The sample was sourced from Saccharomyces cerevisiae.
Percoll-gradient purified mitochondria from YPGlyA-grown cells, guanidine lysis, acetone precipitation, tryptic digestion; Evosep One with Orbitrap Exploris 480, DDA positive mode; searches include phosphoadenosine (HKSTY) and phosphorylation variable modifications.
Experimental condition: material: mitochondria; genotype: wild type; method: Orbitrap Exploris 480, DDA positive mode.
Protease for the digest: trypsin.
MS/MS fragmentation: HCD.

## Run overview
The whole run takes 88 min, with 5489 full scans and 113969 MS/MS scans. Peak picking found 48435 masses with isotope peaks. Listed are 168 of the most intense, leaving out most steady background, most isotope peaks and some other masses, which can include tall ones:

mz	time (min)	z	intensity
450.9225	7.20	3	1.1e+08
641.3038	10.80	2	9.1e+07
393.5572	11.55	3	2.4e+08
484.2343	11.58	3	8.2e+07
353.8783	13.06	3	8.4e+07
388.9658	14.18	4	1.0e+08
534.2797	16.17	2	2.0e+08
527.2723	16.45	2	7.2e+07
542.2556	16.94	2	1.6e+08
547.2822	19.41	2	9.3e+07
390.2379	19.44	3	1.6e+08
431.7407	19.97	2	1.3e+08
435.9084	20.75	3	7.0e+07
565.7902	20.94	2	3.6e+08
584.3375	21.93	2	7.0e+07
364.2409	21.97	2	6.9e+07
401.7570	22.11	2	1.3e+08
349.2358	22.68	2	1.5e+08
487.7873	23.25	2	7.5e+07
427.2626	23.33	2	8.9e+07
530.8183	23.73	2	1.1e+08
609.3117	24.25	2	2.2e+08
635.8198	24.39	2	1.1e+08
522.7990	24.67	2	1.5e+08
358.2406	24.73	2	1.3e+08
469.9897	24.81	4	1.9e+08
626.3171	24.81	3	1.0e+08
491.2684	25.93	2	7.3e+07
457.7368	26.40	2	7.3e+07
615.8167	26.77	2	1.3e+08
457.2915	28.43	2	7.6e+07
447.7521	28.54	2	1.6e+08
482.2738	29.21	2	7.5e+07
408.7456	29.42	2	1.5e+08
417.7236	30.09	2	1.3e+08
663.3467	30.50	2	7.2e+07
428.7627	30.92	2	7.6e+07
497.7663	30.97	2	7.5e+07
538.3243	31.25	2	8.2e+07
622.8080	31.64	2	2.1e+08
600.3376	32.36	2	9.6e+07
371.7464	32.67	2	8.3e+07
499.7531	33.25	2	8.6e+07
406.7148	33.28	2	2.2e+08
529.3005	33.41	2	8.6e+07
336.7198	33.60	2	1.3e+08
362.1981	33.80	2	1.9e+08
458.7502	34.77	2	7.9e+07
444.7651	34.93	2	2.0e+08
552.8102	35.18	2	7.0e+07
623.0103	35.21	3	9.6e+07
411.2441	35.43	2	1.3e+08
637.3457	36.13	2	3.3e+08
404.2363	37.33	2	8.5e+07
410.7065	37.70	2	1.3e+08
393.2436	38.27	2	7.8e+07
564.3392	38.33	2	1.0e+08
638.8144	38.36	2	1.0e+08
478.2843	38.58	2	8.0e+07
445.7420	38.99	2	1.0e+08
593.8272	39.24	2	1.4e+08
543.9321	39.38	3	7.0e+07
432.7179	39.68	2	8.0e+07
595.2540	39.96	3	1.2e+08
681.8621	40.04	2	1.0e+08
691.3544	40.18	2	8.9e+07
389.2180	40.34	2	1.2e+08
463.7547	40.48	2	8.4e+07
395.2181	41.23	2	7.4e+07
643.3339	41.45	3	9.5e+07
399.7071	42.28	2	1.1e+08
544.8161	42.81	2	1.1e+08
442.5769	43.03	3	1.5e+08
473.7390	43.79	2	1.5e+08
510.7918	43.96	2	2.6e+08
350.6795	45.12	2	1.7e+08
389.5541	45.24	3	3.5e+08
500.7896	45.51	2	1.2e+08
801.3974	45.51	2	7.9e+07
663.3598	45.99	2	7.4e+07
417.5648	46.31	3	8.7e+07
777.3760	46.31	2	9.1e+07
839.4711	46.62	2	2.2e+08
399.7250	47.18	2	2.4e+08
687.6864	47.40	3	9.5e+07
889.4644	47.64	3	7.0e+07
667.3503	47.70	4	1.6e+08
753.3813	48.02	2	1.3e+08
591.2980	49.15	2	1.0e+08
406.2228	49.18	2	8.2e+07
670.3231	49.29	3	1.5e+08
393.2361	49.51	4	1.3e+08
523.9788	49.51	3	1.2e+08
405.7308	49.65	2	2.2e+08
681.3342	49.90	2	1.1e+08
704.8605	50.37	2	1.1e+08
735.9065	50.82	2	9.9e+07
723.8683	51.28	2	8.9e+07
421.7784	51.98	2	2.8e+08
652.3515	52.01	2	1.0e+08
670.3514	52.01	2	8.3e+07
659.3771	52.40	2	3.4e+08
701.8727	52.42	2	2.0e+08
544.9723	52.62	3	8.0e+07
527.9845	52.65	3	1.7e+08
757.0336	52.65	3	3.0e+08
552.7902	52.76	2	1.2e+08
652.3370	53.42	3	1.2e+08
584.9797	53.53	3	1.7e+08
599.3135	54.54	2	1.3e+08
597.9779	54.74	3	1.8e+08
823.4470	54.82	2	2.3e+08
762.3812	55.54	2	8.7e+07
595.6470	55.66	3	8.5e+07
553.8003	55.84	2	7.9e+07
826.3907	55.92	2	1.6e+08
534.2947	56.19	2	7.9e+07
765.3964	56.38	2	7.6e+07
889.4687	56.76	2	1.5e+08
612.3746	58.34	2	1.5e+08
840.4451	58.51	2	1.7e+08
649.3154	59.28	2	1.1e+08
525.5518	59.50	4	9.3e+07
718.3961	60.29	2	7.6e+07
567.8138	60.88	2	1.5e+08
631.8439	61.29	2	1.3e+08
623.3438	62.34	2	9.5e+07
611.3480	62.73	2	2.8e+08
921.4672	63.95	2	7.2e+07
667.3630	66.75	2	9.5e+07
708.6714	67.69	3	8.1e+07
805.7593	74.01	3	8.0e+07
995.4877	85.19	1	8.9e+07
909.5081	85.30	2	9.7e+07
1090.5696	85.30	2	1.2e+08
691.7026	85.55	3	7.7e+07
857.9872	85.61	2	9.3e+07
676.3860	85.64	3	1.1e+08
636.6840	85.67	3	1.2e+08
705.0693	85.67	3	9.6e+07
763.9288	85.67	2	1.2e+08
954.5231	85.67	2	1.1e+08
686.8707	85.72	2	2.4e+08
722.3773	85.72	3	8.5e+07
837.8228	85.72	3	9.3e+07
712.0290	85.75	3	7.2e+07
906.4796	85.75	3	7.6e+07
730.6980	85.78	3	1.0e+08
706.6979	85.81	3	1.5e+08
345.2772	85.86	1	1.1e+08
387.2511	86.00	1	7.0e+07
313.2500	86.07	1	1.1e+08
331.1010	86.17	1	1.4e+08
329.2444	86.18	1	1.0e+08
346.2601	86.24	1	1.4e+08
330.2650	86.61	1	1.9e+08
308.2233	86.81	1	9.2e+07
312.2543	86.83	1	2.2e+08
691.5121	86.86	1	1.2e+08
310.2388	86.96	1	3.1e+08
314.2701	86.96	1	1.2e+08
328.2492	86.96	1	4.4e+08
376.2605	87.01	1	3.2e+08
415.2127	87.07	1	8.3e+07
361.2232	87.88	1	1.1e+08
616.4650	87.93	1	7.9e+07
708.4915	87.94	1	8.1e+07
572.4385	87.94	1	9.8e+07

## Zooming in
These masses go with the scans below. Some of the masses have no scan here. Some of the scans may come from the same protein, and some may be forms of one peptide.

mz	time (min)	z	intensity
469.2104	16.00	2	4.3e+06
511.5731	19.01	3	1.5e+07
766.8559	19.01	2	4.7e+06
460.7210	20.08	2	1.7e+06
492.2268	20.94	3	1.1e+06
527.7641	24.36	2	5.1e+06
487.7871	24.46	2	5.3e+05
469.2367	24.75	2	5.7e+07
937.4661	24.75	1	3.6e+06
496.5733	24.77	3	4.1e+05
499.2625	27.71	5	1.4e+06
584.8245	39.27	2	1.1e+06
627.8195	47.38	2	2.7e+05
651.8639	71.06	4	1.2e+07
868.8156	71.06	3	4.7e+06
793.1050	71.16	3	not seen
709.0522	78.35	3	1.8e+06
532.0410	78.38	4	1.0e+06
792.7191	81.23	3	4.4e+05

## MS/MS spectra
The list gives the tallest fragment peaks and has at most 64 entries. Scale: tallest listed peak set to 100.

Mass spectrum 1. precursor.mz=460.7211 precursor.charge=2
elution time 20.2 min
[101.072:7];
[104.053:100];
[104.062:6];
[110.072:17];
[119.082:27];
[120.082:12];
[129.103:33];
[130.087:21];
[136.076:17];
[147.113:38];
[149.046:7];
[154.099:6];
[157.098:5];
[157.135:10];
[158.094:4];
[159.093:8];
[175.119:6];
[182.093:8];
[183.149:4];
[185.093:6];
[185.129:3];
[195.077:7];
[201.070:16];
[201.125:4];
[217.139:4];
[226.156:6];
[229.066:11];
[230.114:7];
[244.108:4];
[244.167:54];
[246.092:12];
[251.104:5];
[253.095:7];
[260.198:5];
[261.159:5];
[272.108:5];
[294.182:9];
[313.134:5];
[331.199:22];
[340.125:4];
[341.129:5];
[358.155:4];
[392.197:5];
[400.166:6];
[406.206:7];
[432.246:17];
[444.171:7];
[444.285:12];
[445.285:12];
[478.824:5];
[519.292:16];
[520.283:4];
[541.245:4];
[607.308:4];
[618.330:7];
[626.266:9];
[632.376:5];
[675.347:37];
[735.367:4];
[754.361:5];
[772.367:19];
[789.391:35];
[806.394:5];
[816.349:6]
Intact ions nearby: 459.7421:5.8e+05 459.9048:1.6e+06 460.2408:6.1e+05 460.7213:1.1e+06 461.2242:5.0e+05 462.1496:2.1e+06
Peak labels:
y1 +K: 147.113
y2 +P: 244.167
y3 +S: 331.199
y4 +T: 432.246
y5 +W: 618.330
y6 +G: 675.347
y7 +N: 789.391
b2 +MN: 246.092
y1-H2O: 129.103
y1-NH3: 130.087
y2-H2O: 226.156
y7-NH3: 772.367
b2-NH3: 229.066
int. SP-CO: 157.098
int. SP: 185.093
int. GW: 244.108
int. NGW: 358.155
M immonium: 104.053
W immonium: 159.093
Match: MNGWTSPK
Estimated confidence: 99%
Protein: Aconitate hydratase, mitochondrial (ACO1, P19414)

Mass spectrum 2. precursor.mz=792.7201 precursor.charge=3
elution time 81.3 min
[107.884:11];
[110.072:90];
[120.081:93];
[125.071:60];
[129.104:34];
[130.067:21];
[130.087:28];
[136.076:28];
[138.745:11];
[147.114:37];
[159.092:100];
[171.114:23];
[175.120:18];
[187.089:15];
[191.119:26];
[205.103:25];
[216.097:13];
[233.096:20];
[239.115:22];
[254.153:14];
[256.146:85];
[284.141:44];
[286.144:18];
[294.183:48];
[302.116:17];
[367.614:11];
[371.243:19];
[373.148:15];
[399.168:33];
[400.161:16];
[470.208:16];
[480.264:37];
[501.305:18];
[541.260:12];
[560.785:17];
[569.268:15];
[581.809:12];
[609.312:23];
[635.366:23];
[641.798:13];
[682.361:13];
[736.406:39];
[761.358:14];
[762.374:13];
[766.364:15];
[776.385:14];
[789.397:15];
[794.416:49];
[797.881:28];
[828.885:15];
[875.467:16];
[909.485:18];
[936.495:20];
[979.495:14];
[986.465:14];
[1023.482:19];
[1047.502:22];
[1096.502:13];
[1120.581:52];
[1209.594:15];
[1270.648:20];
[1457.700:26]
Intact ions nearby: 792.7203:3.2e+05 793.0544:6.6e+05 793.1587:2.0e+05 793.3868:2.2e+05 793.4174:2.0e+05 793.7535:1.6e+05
Peak labels:
y1 +K: 147.114
y2 +F: 294.183
y3 +W: 480.264
y4 +E: 609.312
y7 +EQI: 979.495
b2 +PW: 284.141
b3 +D: 399.168
b4 +A: 470.208
b6 +VL: 682.361
y1-H2O: 129.104
y1-NH3: 130.087
a2: 256.146
int. AV: 171.114
int. TH: 239.115
int. DAV: 286.144
int. WD: 302.116
H immonium: 110.072
F immonium: 120.081
W immonium: 159.092
Match: PWDAVLTHTFNDEQIEWFK
Estimated confidence: 99%
Protein: Aconitate hydratase, mitochondrial (ACO1, P19414)

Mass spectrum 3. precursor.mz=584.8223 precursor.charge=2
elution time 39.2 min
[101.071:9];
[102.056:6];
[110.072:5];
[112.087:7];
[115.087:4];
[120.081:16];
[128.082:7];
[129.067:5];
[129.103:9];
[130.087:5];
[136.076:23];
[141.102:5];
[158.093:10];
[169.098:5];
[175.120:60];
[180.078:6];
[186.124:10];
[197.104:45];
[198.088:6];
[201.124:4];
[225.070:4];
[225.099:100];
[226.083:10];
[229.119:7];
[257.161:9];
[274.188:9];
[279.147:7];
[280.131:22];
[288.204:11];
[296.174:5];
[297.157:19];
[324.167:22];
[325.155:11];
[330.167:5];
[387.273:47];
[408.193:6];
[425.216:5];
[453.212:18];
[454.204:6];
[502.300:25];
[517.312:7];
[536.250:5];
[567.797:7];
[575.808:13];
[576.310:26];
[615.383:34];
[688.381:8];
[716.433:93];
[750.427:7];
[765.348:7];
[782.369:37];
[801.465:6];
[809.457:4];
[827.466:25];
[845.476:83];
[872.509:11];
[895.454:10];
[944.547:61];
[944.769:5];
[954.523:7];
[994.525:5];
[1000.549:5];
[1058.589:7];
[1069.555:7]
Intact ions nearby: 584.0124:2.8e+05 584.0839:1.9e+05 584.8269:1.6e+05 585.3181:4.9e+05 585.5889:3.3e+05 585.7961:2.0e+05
Peak labels: none
Match: unidentified

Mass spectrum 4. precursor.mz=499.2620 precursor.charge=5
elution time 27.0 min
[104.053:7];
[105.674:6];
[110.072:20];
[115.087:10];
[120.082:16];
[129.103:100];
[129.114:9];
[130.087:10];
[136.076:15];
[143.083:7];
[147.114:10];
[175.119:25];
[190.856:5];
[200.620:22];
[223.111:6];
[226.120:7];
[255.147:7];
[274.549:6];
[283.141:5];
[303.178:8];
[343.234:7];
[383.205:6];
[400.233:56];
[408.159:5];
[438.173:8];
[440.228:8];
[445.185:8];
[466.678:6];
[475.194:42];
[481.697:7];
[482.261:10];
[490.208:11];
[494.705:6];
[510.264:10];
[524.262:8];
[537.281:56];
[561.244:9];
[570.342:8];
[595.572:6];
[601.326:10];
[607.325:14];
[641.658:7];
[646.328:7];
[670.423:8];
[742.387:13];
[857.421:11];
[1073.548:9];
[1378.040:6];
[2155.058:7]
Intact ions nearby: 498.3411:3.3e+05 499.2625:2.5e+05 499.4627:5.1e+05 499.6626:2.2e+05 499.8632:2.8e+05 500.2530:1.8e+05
Peak labels:
y1 +R: 175.119
y2 +Q: 303.178
y3 +P: 400.233
y3^2: 200.620
y5 +GL: 570.342
y7 +GD: 742.387
y8^2 +H: 440.228
y10 +PP: 1073.548
y10^2: 537.281
y11^2 +K: 601.326
b9^2: 524.262
b11^2 +ML: 646.328
b17^3: 641.658
y3-NH3: 383.205
int. PQ: 226.120
int. EFM: 408.159
int. PPHGDG: 561.244
M immonium: 104.053
H immonium: 110.072
F immonium: 120.082
R immonium: 129.114
Match: LKDKDGNEFMLKPPHGDGLPQR
Estimated confidence: 90%
Protein: Aconitate hydratase, mitochondrial (ACO1, P19414)

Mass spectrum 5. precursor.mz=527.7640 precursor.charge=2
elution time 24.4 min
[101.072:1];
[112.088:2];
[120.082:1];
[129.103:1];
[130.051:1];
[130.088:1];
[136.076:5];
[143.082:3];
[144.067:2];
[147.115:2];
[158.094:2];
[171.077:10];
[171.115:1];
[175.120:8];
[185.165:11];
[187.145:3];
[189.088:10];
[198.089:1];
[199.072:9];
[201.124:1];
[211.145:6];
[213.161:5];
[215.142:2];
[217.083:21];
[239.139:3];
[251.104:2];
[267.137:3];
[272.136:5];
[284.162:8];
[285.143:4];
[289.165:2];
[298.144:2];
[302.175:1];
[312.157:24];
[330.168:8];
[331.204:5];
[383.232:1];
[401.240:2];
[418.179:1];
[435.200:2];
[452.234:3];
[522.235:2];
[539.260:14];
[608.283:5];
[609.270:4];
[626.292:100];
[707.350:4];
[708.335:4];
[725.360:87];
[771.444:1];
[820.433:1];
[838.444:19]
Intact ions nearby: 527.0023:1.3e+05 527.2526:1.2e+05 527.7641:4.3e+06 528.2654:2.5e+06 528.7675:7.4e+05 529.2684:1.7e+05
Peak labels:
y1 +R: 175.120
y2 +N: 289.165
y4 +SY: 539.260
y5 +S: 626.292
y6 +V: 725.360
y7 +I: 838.444
b2 +N[Deamidated]T: 217.083
b3 +I: 330.168
y1-NH3: 158.094
y2-NH3: 272.136
y3-NH3: 435.200
y4-NH3: 522.235
y5-H2O: 608.283
y5-NH3: 609.270
y6-H2O: 707.350
y6-NH3: 708.335
y7-H2O: 820.433
b2-H2O: 199.072
b3-H2O: 312.157
a2: 189.088
a3: 302.175
int. IV-CO: 185.165
int. TI-CO: 187.145
int. IV: 213.161
int. TI: 215.142
int. SY: 251.104
int. TIVS: 401.240
R-NH3 immonium: 112.088
Y immonium: 136.076
Match: N[Deamidated]TIVSSYNR
Estimated confidence: 98%
Protein: Aconitate hydratase, mitochondrial (ACO1, P19414)

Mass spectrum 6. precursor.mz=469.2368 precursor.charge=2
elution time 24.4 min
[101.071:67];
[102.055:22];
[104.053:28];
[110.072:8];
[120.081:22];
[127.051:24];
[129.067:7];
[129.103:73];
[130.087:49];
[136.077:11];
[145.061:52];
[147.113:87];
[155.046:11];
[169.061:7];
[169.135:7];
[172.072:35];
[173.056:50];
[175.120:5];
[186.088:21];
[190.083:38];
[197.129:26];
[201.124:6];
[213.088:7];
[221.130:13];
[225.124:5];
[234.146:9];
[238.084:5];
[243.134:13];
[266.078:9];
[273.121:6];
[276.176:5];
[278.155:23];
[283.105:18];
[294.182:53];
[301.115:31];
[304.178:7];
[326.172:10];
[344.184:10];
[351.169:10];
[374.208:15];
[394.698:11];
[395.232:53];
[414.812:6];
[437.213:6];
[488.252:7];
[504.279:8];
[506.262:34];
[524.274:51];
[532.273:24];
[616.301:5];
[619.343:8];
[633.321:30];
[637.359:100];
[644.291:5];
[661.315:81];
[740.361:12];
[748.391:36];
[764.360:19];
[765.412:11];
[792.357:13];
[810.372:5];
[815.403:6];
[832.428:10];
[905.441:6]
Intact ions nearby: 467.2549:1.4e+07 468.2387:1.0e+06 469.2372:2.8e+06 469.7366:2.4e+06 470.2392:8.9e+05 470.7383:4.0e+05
Peak labels:
y1 +K: 147.113
y2 +F: 294.182
y3 +T: 395.232
y4 +E: 524.274
y5 +L: 637.359
y6 +Q: 765.412
b2 +DG: 173.056
b3 +Q: 301.115
b6 +LET: 644.291
y1-H2O: 129.103
y1-NH3: 130.087
y4-H2O: 506.262
y5-H2O: 619.343
y6-NH3: 748.391
y6-H2O^2: 374.208
b2-H2O: 155.046
b3-H2O: 283.105
a2: 145.061
a3: 273.121
a6: 616.301
int. GQ: 186.088
int. LE-H2O: 225.124
int. LE: 243.134
int. LET-H2O: 326.172
int. LET: 344.184
Q immonium: 101.071
E immonium: 102.055
F immonium: 120.081
Match: DGQLETFK
Estimated confidence: 99%
Protein: Aconitate hydratase, mitochondrial (ACO1, P19414)

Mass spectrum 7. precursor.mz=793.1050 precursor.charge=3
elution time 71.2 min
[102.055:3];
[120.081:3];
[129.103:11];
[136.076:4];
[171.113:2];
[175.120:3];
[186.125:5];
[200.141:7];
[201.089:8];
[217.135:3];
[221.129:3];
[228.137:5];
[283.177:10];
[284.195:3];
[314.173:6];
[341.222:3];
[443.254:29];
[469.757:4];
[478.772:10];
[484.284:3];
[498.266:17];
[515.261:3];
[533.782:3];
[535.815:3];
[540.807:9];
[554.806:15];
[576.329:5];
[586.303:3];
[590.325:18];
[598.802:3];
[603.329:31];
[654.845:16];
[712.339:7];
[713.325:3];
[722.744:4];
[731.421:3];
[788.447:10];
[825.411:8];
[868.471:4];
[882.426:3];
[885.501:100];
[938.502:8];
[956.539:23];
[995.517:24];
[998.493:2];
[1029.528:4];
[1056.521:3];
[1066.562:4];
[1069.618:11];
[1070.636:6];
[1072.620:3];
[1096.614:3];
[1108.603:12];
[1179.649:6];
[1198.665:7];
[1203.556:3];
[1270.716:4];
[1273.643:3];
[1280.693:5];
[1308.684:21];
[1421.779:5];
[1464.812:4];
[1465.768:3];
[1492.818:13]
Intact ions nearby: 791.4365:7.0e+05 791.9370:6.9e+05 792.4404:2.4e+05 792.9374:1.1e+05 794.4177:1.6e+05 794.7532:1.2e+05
Peak labels:
y1 +R: 175.120
y5: 603.329
y6 +K: 731.421
y7 +G: 788.447
y8 +P: 885.501
y8^2: 443.254
y9 +A: 956.539
y9^2: 478.772
y10 +L: 1069.618
y11 +E: 1198.665
b7: 825.411
b8 +L: 938.502
b8^2: 469.757
b9 +G: 995.517
b9^2: 498.266
b10 +L: 1108.603
b10^2: 554.806
b11 +A: 1179.649
b11^2: 590.325
b12 +E: 1308.684
b12^2: 654.845
b13 +L: 1421.779
b14 +A: 1492.818
y5-NH3: 586.303
y8-NH3: 868.471
a12: 1280.693
a14: 1464.812
int. LG: 171.113
int. GK: 186.125
int. AE: 201.089
int. PGK: 283.177
int. LAE: 314.173
E immonium: 102.055
Match: PDDRIDILGLAELAPGKPVTMR
Estimated confidence: 99%
Protein: Aconitate hydratase, mitochondrial (ACO1, P19414)

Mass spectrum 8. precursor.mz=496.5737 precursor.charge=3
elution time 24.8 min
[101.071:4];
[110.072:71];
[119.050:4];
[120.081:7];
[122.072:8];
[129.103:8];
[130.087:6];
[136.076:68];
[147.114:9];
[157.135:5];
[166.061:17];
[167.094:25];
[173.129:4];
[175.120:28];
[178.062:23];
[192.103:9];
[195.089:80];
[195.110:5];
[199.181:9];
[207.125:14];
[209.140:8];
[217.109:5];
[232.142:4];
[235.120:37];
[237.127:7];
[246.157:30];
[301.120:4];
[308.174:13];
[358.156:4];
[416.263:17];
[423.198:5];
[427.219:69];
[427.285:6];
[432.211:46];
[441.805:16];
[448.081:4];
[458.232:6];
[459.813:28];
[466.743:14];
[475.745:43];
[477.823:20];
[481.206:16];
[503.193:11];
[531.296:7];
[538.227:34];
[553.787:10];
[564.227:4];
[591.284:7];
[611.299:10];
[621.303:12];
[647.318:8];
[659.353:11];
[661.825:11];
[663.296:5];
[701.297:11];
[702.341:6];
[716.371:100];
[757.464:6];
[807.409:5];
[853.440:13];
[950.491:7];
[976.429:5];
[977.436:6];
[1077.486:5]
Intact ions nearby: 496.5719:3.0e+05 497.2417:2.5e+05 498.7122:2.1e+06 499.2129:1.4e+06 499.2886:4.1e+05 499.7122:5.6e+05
Peak labels:
y1 +R: 175.120
y3 +IQ: 416.263
y4 +D: 531.296
y5 +Q: 659.353
y6 +G: 716.371
y7 +H: 853.440
y7^2: 427.219
y8 +P: 950.491
y8^2: 475.745
y11^2 +LDD: 647.318
b2 +GH: 195.089
b3 +L: 308.174
b4 +D: 423.198
b5 +D: 538.227
y8-H2O^2: 466.743
a2: 167.094
int. PH-CO: 207.125
int. PH: 235.120
int. HLDD: 481.206
Q immonium: 101.071
H immonium: 110.072
Match: GHLDDPHGQDIQR
Estimated confidence: 99%
Protein: Aconitate hydratase, mitochondrial (ACO1, P19414)

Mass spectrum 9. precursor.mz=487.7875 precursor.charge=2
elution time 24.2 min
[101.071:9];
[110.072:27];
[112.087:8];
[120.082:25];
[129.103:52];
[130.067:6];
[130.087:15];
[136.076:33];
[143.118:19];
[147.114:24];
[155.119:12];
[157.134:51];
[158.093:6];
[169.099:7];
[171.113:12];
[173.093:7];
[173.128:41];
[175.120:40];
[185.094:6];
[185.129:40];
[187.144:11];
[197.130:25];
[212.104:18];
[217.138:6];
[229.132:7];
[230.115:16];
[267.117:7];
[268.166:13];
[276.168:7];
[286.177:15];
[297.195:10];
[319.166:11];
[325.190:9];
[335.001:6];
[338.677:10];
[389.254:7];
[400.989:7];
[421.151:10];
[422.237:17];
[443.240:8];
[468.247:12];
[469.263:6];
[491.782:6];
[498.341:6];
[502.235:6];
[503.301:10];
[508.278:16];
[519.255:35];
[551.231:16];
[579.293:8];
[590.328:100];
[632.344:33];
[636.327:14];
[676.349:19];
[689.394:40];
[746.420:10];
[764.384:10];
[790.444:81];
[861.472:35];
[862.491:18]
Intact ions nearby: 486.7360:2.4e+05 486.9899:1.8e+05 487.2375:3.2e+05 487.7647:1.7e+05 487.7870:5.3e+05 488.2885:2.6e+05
Peak labels:
y1 +R: 175.120
y2 +T: 276.168
y3 +L: 389.254
y4 +N: 503.301
y5 +S: 590.328
y6 +V: 689.394
y7 +T: 790.444
b2 +LA: 185.129
b3 +T: 286.177
y1-NH3: 158.093
y8-H2O^2: 422.237
b3-H2O: 268.166
a2: 157.134
int. AT: 173.093
R-NH3 immonium: 112.087
Match: LATVSNLTR
Estimated confidence: 99%
Protein: Aconitate hydratase, mitochondrial (ACO1, P19414)

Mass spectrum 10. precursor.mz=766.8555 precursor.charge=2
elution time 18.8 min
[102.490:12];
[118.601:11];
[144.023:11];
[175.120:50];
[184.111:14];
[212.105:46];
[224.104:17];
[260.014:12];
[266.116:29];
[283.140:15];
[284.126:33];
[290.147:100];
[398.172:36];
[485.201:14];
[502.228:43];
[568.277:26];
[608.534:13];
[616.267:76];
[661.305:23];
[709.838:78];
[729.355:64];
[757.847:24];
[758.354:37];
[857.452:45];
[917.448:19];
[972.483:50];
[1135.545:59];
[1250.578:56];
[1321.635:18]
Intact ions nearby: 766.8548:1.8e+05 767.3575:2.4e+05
Peak labels:
y1 +R: 175.120
y2 +D: 290.147
y4 +PD: 502.228
y5 +N: 616.267
y6 +I: 729.355
y7 +K: 857.452
y8 +D: 972.483
y9 +Y: 1135.545
y9^2: 568.277
y10 +D: 1250.578
y11 +A: 1321.635
y11^2: 661.305
y12^2 +P: 709.838
b2 +NP: 212.105
b3 +A: 283.140
b4 +D: 398.172
b8: 917.448
y4-NH3: 485.201
b3-NH3: 266.116
a2: 184.111
prec-H2O^2: 757.847
prec-NH3^2: 758.354
int. PAD: 284.126
Match: NPADYDKINPDDR
Estimated confidence: 99%
Protein: Aconitate hydratase, mitochondrial (ACO1, P19414)

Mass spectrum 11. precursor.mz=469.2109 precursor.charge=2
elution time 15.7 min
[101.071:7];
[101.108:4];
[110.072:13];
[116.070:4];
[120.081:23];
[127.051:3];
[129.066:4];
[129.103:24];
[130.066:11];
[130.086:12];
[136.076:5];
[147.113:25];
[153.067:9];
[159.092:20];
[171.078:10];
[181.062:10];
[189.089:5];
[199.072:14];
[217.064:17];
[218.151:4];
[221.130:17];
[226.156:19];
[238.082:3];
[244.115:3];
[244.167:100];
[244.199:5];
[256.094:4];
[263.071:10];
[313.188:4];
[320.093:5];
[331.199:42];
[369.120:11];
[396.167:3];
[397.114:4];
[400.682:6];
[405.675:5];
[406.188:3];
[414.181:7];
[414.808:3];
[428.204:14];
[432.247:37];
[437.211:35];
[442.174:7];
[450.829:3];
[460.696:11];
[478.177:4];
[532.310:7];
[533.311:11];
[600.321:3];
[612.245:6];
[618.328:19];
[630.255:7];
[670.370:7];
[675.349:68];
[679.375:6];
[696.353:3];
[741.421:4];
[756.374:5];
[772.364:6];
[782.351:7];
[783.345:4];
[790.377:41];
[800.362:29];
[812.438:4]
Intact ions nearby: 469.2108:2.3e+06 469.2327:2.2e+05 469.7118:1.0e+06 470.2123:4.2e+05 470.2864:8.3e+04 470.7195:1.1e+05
Compared with scan 1, the neutral mass is about 16.98 Da heavier. The peaks in common include scan 1's y1, y2, y3, y4, y5 and y6. Shifted by that mass: that scan's b2 to 263.071.
Peak labels:
y1 +K: 147.113
y2 +P: 244.167
y3 +S: 331.199
y4 +T: 432.247
y5 +W: 618.328
y6 +G: 675.349
y7 +N[Deamidated]: 790.377
b2 +M[Oxidation]N[Deamidated]: 263.071
b3 +G: 320.093
y1-H2O: 129.103
y1-NH3: 130.086
y2-H2O: 226.156
y3-H2O: 313.188
y5-H2O: 600.321
y7-H2O: 772.364
b2-CH4SO: 199.072
b3-CH4SO: 256.094
b4-CH4SO: 442.174
b6-CH4SO: 630.255
prec-CH4SO^2: 437.211
prec-NH3^2: 460.696
int. TS-H2O: 171.078
int. TS: 189.089
K immonium: 101.108
W immonium: 159.092
Match: M[Oxidation]N[Deamidated]GWTSPK
Estimated confidence: 99%
Protein: Aconitate hydratase, mitochondrial (ACO1, P19414)

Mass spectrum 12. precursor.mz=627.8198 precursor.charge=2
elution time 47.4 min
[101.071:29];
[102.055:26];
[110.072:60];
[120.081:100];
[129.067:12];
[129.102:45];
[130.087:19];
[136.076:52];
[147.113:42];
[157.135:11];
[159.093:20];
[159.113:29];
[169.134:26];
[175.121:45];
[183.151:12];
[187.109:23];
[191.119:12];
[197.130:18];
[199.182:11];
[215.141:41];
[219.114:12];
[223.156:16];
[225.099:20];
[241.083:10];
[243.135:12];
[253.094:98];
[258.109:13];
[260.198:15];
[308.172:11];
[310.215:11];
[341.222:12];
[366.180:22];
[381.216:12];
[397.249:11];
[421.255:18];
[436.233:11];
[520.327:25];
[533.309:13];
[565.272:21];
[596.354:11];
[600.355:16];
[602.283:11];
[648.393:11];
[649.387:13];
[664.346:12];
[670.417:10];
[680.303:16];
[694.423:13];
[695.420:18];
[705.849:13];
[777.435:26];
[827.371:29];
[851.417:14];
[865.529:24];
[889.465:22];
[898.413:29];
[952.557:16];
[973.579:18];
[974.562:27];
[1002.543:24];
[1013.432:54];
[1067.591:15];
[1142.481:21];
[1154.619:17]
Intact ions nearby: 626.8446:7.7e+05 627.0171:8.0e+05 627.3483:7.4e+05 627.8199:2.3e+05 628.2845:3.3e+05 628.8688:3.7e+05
Peak labels:
y1 +K: 147.113
y2 +L: 260.198
y5 +GPW: 600.355
y8 +SMA: 889.465
y9 +I: 1002.543
b2 +DH: 253.094
b3 +I: 366.180
y1-H2O: 129.102
y1-NH3: 130.087
y8-H2O^2: 436.233
a2: 225.099
H immonium: 110.072
W immonium: 159.093
Match: DHISMAGPWLK
Estimated confidence: 99%
Protein: Aconitate hydratase, mitochondrial (ACO1, P19414)

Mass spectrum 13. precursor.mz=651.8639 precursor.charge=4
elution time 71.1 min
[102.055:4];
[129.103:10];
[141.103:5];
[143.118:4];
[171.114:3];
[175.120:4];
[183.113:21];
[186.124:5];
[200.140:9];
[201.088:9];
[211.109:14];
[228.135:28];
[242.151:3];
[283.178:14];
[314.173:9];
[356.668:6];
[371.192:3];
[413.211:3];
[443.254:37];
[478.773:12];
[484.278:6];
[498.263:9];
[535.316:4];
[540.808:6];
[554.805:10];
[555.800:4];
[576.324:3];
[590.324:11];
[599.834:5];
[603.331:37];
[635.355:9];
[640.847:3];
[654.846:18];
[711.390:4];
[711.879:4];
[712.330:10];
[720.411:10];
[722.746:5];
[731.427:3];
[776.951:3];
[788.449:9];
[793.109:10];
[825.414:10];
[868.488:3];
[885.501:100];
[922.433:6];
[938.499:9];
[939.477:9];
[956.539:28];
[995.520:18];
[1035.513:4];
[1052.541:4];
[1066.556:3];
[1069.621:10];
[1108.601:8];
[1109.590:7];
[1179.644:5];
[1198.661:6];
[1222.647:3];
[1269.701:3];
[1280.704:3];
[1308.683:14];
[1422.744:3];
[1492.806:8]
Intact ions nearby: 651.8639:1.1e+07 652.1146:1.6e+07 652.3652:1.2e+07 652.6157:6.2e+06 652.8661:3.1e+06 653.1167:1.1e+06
Compared with scan 7, this peptide measures about 227.13 Da heavier. Recurring here: that scan's y6, y7, y8, y8^2, y9, y9^2, y10 and y11. Shifted by that mass: scan 7's b7 to 1052.541 (b9 here), b9 to 1222.647 (b11 here).
Peak labels:
y1 +R: 175.120
y5: 603.331
y6 +K: 731.427
y7 +G: 788.449
y8 +P: 885.501
y8^2: 443.254
y9 +A: 956.539
y9^2: 478.773
y10 +L: 1069.621
y10^2: 535.316
y11 +E: 1198.661
y11^2: 599.834
y12 +A: 1269.701
y12^2: 635.355
y14^2 +GL: 720.411
y15^2 +L: 776.951
y22^3: 793.109
b2 +IN: 228.135
b9: 1052.541
b11 +LG: 1222.647
b2-NH3: 211.109
b8-NH3: 922.433
b9-NH3: 1035.513
a2: 200.140
int. LG-CO: 143.118
int. LG: 171.114
int. GK: 186.124
int. AE: 201.088
int. GLA: 242.151
int. PGK: 283.178
int. LAE: 314.173
int. GLAE: 371.192
int. PDDRID: 712.330
E immonium: 102.055
Match: INPDDRIDILGLAELAPGKPVTMR
Estimated confidence: 99%
Protein: Aconitate hydratase, mitochondrial (ACO1, P19414)

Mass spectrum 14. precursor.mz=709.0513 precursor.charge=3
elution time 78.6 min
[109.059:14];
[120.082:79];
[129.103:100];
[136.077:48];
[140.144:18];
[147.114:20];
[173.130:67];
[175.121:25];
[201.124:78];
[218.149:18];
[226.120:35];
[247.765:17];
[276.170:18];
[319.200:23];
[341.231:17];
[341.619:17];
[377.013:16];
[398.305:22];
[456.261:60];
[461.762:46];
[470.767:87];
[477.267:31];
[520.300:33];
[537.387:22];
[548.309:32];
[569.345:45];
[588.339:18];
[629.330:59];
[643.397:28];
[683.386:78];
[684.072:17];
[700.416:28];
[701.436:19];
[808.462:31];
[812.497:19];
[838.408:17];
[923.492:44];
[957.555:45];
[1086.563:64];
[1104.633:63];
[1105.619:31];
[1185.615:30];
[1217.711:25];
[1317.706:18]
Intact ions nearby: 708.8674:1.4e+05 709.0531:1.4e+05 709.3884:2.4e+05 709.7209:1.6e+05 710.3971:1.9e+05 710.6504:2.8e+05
Peak labels:
y1 +K: 147.114
y2 +A: 218.149
y3 +T: 319.200
y5 +SA: 477.267
y6 +A: 548.309
y8 +FL: 808.462
y9 +D: 923.492
y10 +Y: 1086.563
y11 +V: 1185.615
b3 +RAI: 341.231
b4 +D: 456.261
b5 +L: 569.345
b6 +N: 683.386
b8^2 +KE: 470.767
b9^2 +V: 520.300
b11 +YD: 1317.706
y1-H2O: 129.103
y2-NH3: 201.124
b5-H2O^2: 276.170
b8-H2O^2: 461.762
F immonium: 120.082
Y immonium: 136.077
Match: RAIDLNKEVYDFLASATAK
Estimated confidence: 99%
Protein: Aconitate hydratase, mitochondrial (ACO1, P19414)

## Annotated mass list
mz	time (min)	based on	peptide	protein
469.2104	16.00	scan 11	M[Oxidation]N[Deamidated]GWTSPK	ACO1
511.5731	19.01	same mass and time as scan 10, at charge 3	NPADYDKINPDDR	ACO1
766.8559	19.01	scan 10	NPADYDKINPDDR	ACO1
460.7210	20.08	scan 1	MNGWTSPK	ACO1
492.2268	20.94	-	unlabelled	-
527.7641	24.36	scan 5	N[Deamidated]TIVSSYNR	ACO1
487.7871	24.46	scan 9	LATVSNLTR	ACO1
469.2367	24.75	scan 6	DGQLETFK	ACO1
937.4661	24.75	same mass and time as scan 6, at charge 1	DGQLETFK	ACO1
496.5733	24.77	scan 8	GHLDDPHGQDIQR	ACO1
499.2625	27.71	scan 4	LKDKDGNEFMLKPPHGDGLPQR	ACO1
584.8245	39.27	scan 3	unlabelled	-
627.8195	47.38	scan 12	DHISMAGPWLK	ACO1
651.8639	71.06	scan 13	INPDDRIDILGLAELAPGKPVTMR	ACO1
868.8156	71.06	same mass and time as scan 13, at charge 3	INPDDRIDILGLAELAPGKPVTMR	ACO1
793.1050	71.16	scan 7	PDDRIDILGLAELAPGKPVTMR	ACO1
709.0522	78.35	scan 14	RAIDLNKEVYDFLASATAK	ACO1
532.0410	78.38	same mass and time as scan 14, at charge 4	RAIDLNKEVYDFLASATAK	ACO1
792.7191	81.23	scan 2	PWDAVLTHTFNDEQIEWFK	ACO1

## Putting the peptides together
- Scans 1, 2, 4, 5, 6, 7, 8, 9, 10, 11, 12, 13 and 14: 12 peptides of Aconitate hydratase, mitochondrial (ACO1, P19414). These scans cover residues 16-24, 68-80, 138-156, 234-241, 427-434, 463-471, 511-532, 592-602, 708-738 and 746-764 of its 778 residues.